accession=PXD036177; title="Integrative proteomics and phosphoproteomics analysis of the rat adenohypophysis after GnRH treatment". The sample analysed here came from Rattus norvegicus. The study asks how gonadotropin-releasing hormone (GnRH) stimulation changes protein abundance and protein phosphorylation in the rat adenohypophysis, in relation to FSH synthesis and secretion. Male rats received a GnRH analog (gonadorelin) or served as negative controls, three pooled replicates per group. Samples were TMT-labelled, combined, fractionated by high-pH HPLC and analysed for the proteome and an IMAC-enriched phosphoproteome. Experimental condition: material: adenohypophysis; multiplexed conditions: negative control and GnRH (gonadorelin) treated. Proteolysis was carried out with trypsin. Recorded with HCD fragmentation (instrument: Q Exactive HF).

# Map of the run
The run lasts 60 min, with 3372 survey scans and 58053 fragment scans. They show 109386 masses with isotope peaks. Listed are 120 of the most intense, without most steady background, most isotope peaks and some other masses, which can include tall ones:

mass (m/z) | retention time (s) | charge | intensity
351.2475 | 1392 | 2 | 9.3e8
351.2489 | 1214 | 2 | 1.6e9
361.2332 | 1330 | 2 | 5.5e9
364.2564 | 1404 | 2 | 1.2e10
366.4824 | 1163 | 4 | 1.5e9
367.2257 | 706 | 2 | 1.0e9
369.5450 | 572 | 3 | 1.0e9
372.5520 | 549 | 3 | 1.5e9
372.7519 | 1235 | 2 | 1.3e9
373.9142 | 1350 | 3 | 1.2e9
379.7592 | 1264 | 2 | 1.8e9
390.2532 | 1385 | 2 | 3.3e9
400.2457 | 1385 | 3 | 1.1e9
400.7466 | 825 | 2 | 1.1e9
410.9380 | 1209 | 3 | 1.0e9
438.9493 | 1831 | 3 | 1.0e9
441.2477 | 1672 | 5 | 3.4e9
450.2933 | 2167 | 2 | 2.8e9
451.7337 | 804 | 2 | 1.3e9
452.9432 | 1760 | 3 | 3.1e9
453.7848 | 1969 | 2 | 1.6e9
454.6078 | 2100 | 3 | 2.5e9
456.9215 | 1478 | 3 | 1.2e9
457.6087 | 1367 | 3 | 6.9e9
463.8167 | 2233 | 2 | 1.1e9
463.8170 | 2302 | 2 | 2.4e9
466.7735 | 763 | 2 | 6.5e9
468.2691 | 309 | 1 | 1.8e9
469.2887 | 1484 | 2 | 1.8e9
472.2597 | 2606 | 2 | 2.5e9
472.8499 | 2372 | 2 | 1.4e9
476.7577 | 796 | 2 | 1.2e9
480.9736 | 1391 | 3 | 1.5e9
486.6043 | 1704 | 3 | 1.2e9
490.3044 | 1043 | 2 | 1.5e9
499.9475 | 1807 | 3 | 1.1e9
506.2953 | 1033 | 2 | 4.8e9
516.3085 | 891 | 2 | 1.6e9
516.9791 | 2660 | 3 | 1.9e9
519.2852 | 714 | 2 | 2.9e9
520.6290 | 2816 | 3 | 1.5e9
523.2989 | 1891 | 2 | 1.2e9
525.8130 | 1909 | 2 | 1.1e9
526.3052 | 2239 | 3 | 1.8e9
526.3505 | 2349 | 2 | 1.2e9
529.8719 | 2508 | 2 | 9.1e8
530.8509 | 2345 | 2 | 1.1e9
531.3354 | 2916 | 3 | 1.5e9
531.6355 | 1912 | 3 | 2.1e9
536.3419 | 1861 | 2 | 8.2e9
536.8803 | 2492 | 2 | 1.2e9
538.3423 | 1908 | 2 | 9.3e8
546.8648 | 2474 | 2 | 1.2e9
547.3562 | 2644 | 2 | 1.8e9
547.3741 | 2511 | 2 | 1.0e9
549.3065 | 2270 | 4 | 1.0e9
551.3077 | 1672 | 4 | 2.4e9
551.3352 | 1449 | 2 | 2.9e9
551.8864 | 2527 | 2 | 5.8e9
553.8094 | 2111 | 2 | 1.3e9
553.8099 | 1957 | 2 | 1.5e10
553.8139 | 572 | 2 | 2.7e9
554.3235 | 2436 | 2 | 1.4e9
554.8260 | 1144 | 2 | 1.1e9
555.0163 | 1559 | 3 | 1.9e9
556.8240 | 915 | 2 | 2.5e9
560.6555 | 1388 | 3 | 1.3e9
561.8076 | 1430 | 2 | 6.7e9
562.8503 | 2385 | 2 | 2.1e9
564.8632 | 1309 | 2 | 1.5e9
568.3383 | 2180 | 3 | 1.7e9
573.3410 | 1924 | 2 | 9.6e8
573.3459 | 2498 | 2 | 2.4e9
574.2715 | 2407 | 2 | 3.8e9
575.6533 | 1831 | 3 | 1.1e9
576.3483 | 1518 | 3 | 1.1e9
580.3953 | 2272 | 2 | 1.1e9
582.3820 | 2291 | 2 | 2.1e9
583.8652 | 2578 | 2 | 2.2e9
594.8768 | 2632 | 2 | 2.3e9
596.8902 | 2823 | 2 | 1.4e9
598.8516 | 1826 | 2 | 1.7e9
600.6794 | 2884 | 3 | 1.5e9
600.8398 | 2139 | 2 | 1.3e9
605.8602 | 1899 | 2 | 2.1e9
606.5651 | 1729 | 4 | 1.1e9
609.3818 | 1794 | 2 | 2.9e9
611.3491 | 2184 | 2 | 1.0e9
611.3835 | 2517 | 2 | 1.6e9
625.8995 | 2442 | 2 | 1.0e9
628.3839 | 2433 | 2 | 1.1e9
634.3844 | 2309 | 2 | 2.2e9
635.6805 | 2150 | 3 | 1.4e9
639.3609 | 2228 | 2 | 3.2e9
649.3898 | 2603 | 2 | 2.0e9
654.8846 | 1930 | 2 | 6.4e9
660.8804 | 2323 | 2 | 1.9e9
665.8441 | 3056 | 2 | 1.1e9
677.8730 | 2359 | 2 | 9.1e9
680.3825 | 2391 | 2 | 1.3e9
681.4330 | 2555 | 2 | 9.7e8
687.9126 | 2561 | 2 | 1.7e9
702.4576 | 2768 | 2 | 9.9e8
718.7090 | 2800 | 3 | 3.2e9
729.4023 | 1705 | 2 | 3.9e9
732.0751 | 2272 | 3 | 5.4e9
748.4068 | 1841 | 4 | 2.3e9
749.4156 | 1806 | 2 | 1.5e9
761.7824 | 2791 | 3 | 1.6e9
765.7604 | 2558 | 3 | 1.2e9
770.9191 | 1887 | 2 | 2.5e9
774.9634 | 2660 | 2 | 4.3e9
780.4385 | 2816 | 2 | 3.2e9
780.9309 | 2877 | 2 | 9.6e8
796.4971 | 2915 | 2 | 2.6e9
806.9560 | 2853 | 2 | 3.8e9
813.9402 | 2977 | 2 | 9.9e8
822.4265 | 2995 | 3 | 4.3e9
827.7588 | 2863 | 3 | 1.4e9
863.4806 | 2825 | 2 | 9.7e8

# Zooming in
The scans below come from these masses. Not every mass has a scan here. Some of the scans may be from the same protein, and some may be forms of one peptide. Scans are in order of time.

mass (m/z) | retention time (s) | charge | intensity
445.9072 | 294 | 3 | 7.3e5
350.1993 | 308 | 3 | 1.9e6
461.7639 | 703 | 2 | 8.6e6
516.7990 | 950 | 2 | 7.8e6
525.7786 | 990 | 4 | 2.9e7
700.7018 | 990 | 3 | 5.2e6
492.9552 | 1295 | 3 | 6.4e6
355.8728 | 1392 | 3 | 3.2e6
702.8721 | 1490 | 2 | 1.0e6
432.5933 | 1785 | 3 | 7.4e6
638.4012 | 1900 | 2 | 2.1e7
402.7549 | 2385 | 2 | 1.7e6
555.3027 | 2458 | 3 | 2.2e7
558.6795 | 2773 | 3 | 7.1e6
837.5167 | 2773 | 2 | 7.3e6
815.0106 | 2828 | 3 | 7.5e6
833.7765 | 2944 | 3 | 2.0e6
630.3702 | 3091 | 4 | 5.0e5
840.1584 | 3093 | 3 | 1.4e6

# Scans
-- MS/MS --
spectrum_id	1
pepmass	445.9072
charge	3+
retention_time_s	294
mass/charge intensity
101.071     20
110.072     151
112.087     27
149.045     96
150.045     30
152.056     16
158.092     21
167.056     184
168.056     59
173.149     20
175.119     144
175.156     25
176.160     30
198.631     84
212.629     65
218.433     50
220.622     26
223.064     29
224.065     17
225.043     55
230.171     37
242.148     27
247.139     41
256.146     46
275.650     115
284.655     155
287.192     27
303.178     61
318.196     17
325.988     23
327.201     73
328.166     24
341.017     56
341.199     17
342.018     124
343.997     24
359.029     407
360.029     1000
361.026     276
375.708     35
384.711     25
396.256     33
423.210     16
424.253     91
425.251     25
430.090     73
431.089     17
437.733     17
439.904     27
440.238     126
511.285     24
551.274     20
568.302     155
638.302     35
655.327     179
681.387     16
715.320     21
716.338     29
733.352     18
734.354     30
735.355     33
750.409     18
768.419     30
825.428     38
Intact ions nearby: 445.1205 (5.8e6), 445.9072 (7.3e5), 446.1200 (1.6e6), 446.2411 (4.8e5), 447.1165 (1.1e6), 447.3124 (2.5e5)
Fragment ions:
* 175.119 = y1
* 303.178 = y2
* 440.238 = y3
* 220.622 = y3²⁺
* 655.327 = y5
* 328.166 = y5²⁺
* 825.428 = y7
* 287.192 = b1
* 424.253 = b2
* 212.629 = b2²⁺
* 511.285 = b3
* 256.146 = b3²⁺
* 568.302 = b4
* 284.655 = b4²⁺
* 681.387 = b5
* 341.199 = b5²⁺
* 768.419 = b6
* 384.711 = b6²⁺
* 158.092 = y1-NH3
* 423.210 = y3-NH3
* 551.274 = y4-NH3
* 638.302 = y5-NH3
* 247.139 = b3-H2O²⁺
* 275.650 = b4-H2O²⁺
* 750.409 = b6-H2O
* 375.708 = b6-H2O²⁺
* 396.256 = a2
* 439.904 = parent-H2O³⁺
* 101.071 = imm. Q
* 110.072 = imm. H
* 112.087 = imm. R-NH3
* 230.171 = whole tag
Candidate peptides:
1. (tmt)-GHSGLSQHQR - almost certain
From: ZFP92 zinc finger protein (Zfp92, A0ABK0LCL6)

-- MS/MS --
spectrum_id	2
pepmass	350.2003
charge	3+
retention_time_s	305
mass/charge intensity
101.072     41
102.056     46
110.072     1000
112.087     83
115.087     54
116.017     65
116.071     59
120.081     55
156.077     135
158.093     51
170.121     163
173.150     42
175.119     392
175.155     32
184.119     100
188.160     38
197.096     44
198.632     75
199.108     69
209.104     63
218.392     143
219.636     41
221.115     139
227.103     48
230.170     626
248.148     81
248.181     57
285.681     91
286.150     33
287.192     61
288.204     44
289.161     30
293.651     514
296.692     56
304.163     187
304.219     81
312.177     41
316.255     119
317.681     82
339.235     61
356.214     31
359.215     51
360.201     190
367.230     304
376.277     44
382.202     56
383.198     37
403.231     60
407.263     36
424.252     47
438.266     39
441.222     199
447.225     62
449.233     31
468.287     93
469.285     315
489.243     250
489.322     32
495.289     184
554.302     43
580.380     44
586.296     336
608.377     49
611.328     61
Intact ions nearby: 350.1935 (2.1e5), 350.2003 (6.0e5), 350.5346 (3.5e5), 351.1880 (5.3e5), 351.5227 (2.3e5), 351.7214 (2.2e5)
Fragment ions:
* 175.119 = y1
* 304.163 = y2
* 441.222 = y3
* 221.115 = y3²⁺
* 554.302 = y4
* 611.328 = y5
* 367.230 = b1
* 184.119 = b1²⁺
* 438.266 = b2
* 219.636 = b2²⁺
* 495.289 = b3
* 248.148 = b3²⁺
* 608.377 = b4
* 158.093 = y1-NH3
* 286.150 = y2-H2O
* 339.235 = a1
* 580.380 = a4
* 102.056 = imm. E
* 110.072 = imm. H
* 112.087 = imm. R-NH3
* 230.170 = whole tag
Candidate peptides:
1. (tmt)-HAGLHER - almost certain
From: Activating signal cointegrator 1 complex subunit 3 (Ascc3, F1LPQ2)

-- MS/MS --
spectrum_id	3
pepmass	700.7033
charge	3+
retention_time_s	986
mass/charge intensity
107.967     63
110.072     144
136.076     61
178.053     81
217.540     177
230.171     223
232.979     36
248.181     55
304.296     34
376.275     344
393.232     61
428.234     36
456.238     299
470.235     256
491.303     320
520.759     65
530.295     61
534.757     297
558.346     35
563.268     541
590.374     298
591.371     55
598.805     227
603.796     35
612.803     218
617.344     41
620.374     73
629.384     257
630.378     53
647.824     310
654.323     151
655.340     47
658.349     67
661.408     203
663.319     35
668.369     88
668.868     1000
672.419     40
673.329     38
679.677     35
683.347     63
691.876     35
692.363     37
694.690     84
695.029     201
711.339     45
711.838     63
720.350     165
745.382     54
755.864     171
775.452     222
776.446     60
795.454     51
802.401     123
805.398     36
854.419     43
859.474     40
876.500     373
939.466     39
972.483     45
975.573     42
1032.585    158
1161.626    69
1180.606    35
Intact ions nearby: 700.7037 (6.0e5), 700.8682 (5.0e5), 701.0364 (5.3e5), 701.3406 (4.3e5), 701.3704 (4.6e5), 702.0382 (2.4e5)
Fragment ions:
* 376.275 = y1
* 491.303 = y2
* 590.374 = y3
* 661.408 = y4
* 775.452 = y5
* 876.500 = y6
* 975.573 = y7
* 1032.585 = y8
* 1161.626 = y9
* 393.232 = b1
* 530.295 = b2
* 658.349 = b3
* 745.382 = b4
* 802.401 = b5
* 939.466 = b6
* 470.235 = b6²⁺
* 534.757 = b7²⁺
* 563.268 = b8²⁺
* 612.803 = b9²⁺
* 663.319 = b10²⁺
* 720.350 = b11²⁺
* 755.864 = b12²⁺
* 805.398 = b13²⁺
* 859.474 = y6-NH3
* 603.796 = b9-H2O²⁺
* 654.323 = b10-H2O²⁺
* 711.339 = b11-H2O²⁺
* 711.838 = b11-NH3²⁺
* 694.690 = parent-H2O³⁺
* 695.029 = parent-NH3³⁺
* 110.072 = imm. H
* 136.076 = imm. Y
* 230.171 = whole tag
Candidate peptides:
1. (tmt)-YHQSGHEGVTNAVDK(tmt) - almost certain
From: CD151 antigen (Cd151, Q9QZA6)

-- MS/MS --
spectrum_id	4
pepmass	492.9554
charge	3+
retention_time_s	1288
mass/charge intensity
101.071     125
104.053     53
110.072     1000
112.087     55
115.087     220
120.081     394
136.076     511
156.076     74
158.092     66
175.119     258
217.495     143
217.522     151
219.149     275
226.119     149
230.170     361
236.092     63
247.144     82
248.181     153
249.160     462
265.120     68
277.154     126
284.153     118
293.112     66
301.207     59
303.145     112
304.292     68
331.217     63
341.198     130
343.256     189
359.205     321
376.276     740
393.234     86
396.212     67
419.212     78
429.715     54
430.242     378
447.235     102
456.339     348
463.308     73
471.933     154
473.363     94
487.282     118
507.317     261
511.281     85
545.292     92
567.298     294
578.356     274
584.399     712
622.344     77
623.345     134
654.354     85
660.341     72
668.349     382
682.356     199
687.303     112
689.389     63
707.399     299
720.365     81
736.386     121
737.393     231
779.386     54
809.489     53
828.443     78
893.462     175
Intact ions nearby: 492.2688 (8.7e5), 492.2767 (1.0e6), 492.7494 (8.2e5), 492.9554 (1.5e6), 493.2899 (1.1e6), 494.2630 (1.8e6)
Fragment ions:
* 175.119 = y1
* 359.205 = y3
* 430.242 = y4
* 567.298 = y5
* 284.153 = y5²⁺
* 668.349 = y6
* 893.462 = y8
* 447.235 = y8²⁺
* 343.256 = b1
* 456.339 = b2
* 584.399 = b3
* 158.092 = y1-NH3
* 779.386 = y7-NH3
* 487.282 = parent-NH3³⁺
* 101.071 = imm. Q
* 110.072 = imm. H
* 112.087 = imm. R-NH3
* 230.170 = whole tag
Candidate peptides:
1. (tmt)-LLQPQTHAPSR - almost certain
From: Ribonuclease L (2',5'-oligoisoadenylate synthetase-dependent) (Rnasel, A6ICV9)

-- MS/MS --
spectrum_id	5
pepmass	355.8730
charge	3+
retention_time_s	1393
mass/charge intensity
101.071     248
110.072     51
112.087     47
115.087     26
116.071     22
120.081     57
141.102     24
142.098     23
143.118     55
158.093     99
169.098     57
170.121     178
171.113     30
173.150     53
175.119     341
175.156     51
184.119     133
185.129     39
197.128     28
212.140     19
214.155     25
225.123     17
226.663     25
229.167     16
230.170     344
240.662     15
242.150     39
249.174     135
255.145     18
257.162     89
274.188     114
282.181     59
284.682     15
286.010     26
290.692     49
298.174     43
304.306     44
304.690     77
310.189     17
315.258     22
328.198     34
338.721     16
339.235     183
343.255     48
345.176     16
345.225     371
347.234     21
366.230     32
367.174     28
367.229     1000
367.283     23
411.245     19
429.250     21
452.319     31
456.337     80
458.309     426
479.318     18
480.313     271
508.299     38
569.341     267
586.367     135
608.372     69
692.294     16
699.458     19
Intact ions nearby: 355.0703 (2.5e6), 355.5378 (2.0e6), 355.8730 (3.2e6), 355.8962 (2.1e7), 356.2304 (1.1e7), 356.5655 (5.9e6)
Fragment ions:
* 175.119 = y1
* 343.255 = b1
* 480.313 = b2
* 240.662 = b2²⁺
* 608.372 = b3
* 304.690 = b3²⁺
* 158.093 = y1-NH3
* 315.258 = a1
* 452.319 = a2
* 101.071 = imm. Q
* 110.072 = imm. H
* 112.087 = imm. R-NH3
* 230.170 = whole tag
Candidate peptides:
1. (tmt)-LHQDPAR - more likely than not
From: TBC1 domain family member 9B (Tbc1d9b, F1LRL4), if the peptide is right

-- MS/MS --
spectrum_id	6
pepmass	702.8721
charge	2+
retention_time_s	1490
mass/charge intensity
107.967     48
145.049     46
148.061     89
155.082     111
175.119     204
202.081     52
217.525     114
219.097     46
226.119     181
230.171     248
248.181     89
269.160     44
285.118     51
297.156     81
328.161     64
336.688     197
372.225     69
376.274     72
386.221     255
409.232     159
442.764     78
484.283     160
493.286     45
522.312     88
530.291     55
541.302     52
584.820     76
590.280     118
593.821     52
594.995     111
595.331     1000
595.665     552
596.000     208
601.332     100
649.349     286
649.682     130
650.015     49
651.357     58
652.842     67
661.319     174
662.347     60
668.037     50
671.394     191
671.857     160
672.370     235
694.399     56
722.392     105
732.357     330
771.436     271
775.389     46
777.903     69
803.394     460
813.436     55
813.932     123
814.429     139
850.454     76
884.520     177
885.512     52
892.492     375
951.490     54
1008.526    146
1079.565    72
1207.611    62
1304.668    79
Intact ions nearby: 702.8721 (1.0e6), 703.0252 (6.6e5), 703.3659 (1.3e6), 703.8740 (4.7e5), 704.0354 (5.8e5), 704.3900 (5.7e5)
Fragment ions:
* 148.061 = y1
* 219.097 = y2
* 530.291 = b2
* 601.332 = b3
* 672.370 = b4
* 771.436 = b5
* 386.221 = b5²⁺
* 884.520 = b6
* 442.764 = b6²⁺
* 493.286 = b7²⁺
* 593.821 = b9²⁺
* 484.283 = b7-H2O²⁺
* 541.302 = b8-H2O²⁺
* 584.820 = b9-H2O²⁺
* 230.171 = whole tag
Candidate peptides:
1. (tmt)-YHAAVLTNSAE - almost certain
From: Aminopeptidase-like 1 (Npepl1, A0A8I5Y6D5)

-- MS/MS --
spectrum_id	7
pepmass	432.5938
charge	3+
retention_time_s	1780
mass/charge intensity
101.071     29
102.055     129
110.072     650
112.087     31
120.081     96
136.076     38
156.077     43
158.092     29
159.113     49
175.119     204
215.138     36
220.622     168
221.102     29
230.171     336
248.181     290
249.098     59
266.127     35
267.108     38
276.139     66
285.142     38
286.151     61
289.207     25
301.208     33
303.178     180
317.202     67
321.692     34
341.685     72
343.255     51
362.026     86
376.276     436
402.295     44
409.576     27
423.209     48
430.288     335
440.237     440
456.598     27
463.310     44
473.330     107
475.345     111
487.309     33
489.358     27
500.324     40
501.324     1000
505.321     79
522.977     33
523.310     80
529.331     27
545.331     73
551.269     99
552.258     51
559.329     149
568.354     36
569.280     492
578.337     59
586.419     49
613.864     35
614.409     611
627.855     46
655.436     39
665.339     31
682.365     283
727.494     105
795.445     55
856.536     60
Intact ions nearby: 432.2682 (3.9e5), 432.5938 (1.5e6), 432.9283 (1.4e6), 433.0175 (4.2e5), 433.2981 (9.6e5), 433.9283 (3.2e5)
Fragment ions:
* 175.119 = y1
* 303.178 = y2
* 440.237 = y3
* 220.622 = y3²⁺
* 569.280 = y4
* 285.142 = y4²⁺
* 682.365 = y5
* 341.685 = y5²⁺
* 795.445 = y6
* 317.202 = b1
* 430.288 = b2
* 501.324 = b3
* 614.409 = b4
* 727.494 = b5
* 856.536 = b6
* 158.092 = y1-NH3
* 286.151 = y2-NH3
* 423.209 = y3-NH3
* 551.269 = y4-H2O
* 552.258 = y4-NH3
* 276.139 = y4-H2O²⁺
* 665.339 = y5-NH3
* 289.207 = a1
* 402.295 = a2
* 473.330 = a3
* 249.098 = int(EH-H2O)
* 266.127 = int(HQ)
* 267.108 = int(EH)
* 101.071 = imm. Q
* 102.055 = imm. E
* 110.072 = imm. H
* 112.087 = imm. R-NH3
* 230.171 = whole tag
Candidate peptides:
1. (tmt)-SLALLEHQR - almost certain
From: ZFP92 zinc finger protein (Zfp92, A0ABK0LCL6)

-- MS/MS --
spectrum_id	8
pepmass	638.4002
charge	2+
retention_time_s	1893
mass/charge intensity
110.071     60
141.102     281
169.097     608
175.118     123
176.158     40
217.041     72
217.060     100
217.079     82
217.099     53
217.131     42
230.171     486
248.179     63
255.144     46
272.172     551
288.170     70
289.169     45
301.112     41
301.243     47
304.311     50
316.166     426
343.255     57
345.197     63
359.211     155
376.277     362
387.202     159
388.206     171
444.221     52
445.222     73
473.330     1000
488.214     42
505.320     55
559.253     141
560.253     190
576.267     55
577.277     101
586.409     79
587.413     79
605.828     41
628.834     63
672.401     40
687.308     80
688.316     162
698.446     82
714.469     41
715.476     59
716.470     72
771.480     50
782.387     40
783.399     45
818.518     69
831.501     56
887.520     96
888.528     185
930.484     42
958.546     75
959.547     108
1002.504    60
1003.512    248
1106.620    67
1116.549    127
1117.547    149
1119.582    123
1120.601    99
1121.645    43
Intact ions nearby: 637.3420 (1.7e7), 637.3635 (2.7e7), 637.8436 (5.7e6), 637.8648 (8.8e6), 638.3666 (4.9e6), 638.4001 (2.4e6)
Fragment ions:
* 376.277 = y1
* 505.320 = y2
* 818.518 = y5
* 359.211 = b1
* 672.401 = b4
* 771.480 = b5
* 230.171 = whole tag
Candidate peptides:
1. (tmt)-EVTIVEK(tmt) - about even
2. (tmt)-LDTVLEK(tmt) - less likely
From: TBC1 domain family member 9B (Tbc1d9b, F1LRL4), if the peptide is right

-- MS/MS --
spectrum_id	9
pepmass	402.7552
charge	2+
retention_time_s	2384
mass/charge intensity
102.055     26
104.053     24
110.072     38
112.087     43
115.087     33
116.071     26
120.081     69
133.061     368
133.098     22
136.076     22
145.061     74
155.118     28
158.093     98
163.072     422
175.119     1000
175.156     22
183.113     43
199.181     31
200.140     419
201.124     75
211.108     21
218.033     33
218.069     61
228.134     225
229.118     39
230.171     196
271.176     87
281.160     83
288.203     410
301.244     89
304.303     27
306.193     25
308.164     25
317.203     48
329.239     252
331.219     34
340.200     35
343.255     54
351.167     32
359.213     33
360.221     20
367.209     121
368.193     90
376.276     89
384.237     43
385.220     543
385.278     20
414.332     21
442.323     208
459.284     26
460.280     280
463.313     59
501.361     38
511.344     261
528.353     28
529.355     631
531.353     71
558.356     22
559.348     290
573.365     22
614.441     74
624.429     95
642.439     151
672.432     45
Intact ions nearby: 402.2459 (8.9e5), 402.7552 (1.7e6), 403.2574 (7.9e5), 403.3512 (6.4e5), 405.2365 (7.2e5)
Fragment ions: nothing assigned
Candidate peptides: none found

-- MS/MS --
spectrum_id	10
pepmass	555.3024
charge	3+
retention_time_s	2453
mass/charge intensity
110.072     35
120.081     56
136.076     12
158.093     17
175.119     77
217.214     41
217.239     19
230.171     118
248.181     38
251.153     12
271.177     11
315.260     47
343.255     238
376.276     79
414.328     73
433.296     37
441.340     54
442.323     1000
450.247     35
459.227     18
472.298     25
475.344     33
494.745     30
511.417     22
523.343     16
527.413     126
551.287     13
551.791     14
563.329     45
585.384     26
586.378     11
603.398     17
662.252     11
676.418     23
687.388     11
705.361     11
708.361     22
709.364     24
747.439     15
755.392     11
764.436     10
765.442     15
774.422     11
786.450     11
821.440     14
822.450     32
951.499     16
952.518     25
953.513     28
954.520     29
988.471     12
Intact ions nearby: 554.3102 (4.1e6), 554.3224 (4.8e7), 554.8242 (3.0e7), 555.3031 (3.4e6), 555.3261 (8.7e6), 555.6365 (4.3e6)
Fragment ions:
* 175.119 = y1
* 450.247 = y4
* 563.329 = y5
* 676.418 = y6
* 251.153 = b2²⁺
* 459.227 = b7²⁺
* 988.471 = b8
* 494.745 = b8²⁺
* 551.287 = b9²⁺
* 158.093 = y1-NH3
* 120.081 = imm. F
* 230.171 = whole tag
* 551.791 = b9²⁺ 13C
Candidate peptides:
1. (tmt)-RDC(cam)GGAAAILGAFR - highly likely
From: Aminopeptidase-like 1 (Npepl1, A0A8I5Y6D5)

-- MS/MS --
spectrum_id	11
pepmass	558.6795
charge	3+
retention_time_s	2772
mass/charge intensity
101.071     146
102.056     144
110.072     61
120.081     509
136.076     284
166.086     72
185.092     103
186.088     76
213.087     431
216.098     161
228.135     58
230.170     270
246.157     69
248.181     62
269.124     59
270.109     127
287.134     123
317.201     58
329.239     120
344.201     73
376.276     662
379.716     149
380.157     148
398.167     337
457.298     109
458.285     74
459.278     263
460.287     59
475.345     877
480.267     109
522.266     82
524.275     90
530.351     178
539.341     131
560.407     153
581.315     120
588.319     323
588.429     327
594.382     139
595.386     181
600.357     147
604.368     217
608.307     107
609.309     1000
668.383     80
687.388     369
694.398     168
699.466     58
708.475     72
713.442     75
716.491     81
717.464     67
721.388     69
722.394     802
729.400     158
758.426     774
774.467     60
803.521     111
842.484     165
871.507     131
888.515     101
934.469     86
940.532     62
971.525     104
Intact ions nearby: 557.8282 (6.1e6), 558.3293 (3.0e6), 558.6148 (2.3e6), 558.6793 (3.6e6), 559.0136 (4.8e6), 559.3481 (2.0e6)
Fragment ions:
* 376.276 = y1
* 475.345 = y2
* 588.429 = y3
* 716.491 = y4
* 803.521 = y5
* 317.201 = b1
* 588.319 = b4
* 687.388 = b5
* 758.426 = b6
* 871.507 = b7
* 699.466 = y4-NH3
* 940.532 = b8-H2O
* 101.071 = imm. Q
* 230.170 = whole tag
Candidate peptides:
1. (tmt)-SVGDVALSQIVK(tmt) - almost certain
From: Activating signal cointegrator 1 complex subunit 3 (Ascc3, F1LPQ2)

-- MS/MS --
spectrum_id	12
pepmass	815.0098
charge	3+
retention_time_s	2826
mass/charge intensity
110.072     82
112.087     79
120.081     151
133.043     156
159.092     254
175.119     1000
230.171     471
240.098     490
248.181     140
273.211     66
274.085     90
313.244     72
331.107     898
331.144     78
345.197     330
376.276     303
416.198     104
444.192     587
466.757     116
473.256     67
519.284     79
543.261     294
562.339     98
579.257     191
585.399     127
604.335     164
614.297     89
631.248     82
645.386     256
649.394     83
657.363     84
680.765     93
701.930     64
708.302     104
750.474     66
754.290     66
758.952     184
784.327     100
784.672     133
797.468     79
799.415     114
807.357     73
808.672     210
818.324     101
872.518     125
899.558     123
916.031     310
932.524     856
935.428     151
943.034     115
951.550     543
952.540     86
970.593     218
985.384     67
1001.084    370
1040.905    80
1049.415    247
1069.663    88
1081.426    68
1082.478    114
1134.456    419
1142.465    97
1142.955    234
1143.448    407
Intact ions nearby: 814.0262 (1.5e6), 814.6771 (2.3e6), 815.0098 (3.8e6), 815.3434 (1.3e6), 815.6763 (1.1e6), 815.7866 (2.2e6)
Fragment ions: nothing assigned
Candidate peptides: no confident match

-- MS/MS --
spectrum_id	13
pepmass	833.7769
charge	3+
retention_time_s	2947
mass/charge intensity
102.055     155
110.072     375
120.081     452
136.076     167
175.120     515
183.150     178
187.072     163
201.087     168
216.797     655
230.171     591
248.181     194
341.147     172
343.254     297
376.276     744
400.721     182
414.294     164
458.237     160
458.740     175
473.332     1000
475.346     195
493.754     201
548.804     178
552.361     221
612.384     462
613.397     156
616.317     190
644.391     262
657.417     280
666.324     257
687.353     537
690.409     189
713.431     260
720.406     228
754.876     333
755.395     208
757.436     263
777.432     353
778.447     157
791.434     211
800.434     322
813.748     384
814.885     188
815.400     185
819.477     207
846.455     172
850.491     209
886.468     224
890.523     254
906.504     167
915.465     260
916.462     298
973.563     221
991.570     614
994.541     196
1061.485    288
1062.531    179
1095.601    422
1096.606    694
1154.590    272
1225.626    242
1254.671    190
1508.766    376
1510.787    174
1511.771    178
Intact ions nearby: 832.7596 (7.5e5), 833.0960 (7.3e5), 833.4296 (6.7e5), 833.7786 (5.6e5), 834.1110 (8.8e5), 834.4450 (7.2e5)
Fragment ions:
* 175.120 = y1
* 612.384 = y6
* 713.431 = y7
* 850.491 = y8
* 994.541 = y10
* 1154.590 = y11
* 1225.626 = y12
* 1508.766 = y14
* 754.876 = y14²⁺
* 690.409 = b4
* 777.432 = b5
* 890.523 = b6
* 991.570 = b7
* 1062.531 = y20-NH3²⁺
* 973.563 = b7-H2O
* 102.055 = imm. E
* 110.072 = imm. H
* 120.081 = imm. F
* 230.171 = whole tag
Candidate peptides:
1. (tmt)-ELFASLTPWAC(cam)GSHTPVLAGR - almost certain
From: TBC1 domain family member 9B (Tbc1d9b, F1LRL4)
Probable co-eluting peptide: (tmt)-EAADAIDAEGASAPLMELLHSR (3+), giving b4 616.317, b5 687.353, b6 800.434, b7 915.465, y9 1095.601

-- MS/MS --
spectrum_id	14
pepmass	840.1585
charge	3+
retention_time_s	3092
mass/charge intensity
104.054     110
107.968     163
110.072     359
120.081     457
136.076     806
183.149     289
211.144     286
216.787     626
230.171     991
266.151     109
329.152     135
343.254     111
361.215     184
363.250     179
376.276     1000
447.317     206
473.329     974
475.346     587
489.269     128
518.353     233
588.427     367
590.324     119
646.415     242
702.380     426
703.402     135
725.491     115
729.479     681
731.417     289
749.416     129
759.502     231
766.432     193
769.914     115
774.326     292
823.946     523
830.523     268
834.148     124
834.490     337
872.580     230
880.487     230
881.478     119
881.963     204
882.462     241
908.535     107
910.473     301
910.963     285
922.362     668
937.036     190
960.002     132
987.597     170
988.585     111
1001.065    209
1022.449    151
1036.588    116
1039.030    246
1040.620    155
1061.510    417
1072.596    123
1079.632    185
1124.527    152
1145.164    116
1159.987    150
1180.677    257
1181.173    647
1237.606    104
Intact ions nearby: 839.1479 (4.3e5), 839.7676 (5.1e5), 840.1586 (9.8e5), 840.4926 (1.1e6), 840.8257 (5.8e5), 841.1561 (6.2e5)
Fragment ions:
* 376.276 = y1
* 447.317 = y2
* 518.353 = y3
* 646.415 = y4
* 759.502 = y5
* 872.580 = y6
* 987.597 = y7
* 729.479 = y9²⁺
* 908.535 = y12²⁺
* 1079.632 = y15²⁺
* 361.215 = b1
* 489.269 = b2
* 590.324 = b3
* 703.402 = b4
* 1061.510 = b7
* 766.432 = b9²⁺
* 823.946 = b10²⁺
* 880.487 = b11²⁺
* 937.036 = b12²⁺
* 1001.065 = b13²⁺
* 1036.588 = b14²⁺
* 834.148 = parent-H2O³⁺
* 834.490 = parent-NH3³⁺
* 104.054 = imm. M
* 230.171 = whole tag
Candidate peptides:
1. (tmt)-MQTINEDLK(tmt)DILQAAK(tmt) - almost certain
From: Activating signal cointegrator 1 complex subunit 3 (Ascc3, F1LPQ2)

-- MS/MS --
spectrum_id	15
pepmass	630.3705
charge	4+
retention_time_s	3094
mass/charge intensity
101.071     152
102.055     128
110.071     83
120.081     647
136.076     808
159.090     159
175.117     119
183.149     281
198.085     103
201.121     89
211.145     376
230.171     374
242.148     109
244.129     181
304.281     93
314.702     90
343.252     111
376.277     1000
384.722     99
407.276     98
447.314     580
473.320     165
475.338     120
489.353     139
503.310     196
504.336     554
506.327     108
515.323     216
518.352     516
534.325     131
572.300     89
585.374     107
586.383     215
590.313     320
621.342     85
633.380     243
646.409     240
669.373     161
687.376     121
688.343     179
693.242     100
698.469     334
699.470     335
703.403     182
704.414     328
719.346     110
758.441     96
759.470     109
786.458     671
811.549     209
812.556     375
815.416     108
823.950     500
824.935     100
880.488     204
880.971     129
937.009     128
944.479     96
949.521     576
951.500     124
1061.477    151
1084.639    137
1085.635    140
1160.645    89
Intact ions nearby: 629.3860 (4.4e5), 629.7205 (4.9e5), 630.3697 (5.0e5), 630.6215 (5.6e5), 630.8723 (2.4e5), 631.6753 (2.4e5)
The same neutral mass as scan 14, in a different charge state and at about the same time. Recurring here: that scan's b3, b4, b10²⁺, b11²⁺, y1, y2, y3 and y4.
Fragment ions:
* 376.277 = y1
* 447.314 = y2
* 518.352 = y3
* 646.409 = y4
* 590.313 = b3
* 703.403 = b4
* 823.950 = b10²⁺
* 880.488 = b11²⁺
* 101.071 = imm. Q
* 102.055 = imm. E
* 230.171 = whole tag
Candidate peptides:
1. (tmt)-MQTINEDLK(tmt)DILQAAK(tmt) - almost certain
From: Activating signal cointegrator 1 complex subunit 3 (Ascc3, F1LPQ2)

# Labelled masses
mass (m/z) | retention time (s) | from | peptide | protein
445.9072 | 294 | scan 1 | (tmt)-GHSGLSQHQR | Zfp92
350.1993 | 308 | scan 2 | (tmt)-HAGLHER | Ascc3
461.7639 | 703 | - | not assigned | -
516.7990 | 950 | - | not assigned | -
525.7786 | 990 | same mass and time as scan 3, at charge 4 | (tmt)-YHQSGHEGVTNAVDK(tmt) | Cd151
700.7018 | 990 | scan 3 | (tmt)-YHQSGHEGVTNAVDK(tmt) | Cd151
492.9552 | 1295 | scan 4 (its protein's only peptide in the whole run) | (tmt)-LLQPQTHAPSR | Rnasel (rests on one peptide)
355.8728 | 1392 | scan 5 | (tmt)-LHQDPAR (uncertain) | Tbc1d9b, if the peptide is right
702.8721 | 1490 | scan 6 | (tmt)-YHAAVLTNSAE | Npepl1
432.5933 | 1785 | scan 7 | (tmt)-SLALLEHQR | Zfp92
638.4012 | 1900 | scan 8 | (tmt)-EVTIVEK(tmt) (uncertain) | Tbc1d9b, if the peptide is right
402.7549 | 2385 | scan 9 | not assigned | -
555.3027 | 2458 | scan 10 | (tmt)-RDC(cam)GGAAAILGAFR | Npepl1
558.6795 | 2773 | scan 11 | (tmt)-SVGDVALSQIVK(tmt) | Ascc3
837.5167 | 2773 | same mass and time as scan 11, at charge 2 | (tmt)-SVGDVALSQIVK(tmt) | Ascc3
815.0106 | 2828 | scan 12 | not assigned | -
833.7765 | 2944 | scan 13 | (tmt)-ELFASLTPWAC(cam)GSHTPVLAGR | Tbc1d9b
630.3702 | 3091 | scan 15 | (tmt)-MQTINEDLK(tmt)DILQAAK(tmt) | Ascc3
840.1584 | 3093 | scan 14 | (tmt)-MQTINEDLK(tmt)DILQAAK(tmt) | Ascc3

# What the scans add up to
- Scans 1 and 7: 2 peptides of ZFP92 zinc finger protein (Zfp92, A0ABK0LCL6). These scans cover residues 184-192 and 323-332 of its 491 residues.
- Scans 2, 11, 14 and 15: 3 peptides of Activating signal cointegrator 1 complex subunit 3 (Ascc3, F1LPQ2). These scans cover residues 63-78, 596-607 and 1620-1626 of its 2197 residues.
- Scans 6 and 10: 2 peptides of Aminopeptidase-like 1 (Npepl1, A0A8I5Y6D5). These scans cover residues 282-295 and 424-434 of its 566 residues.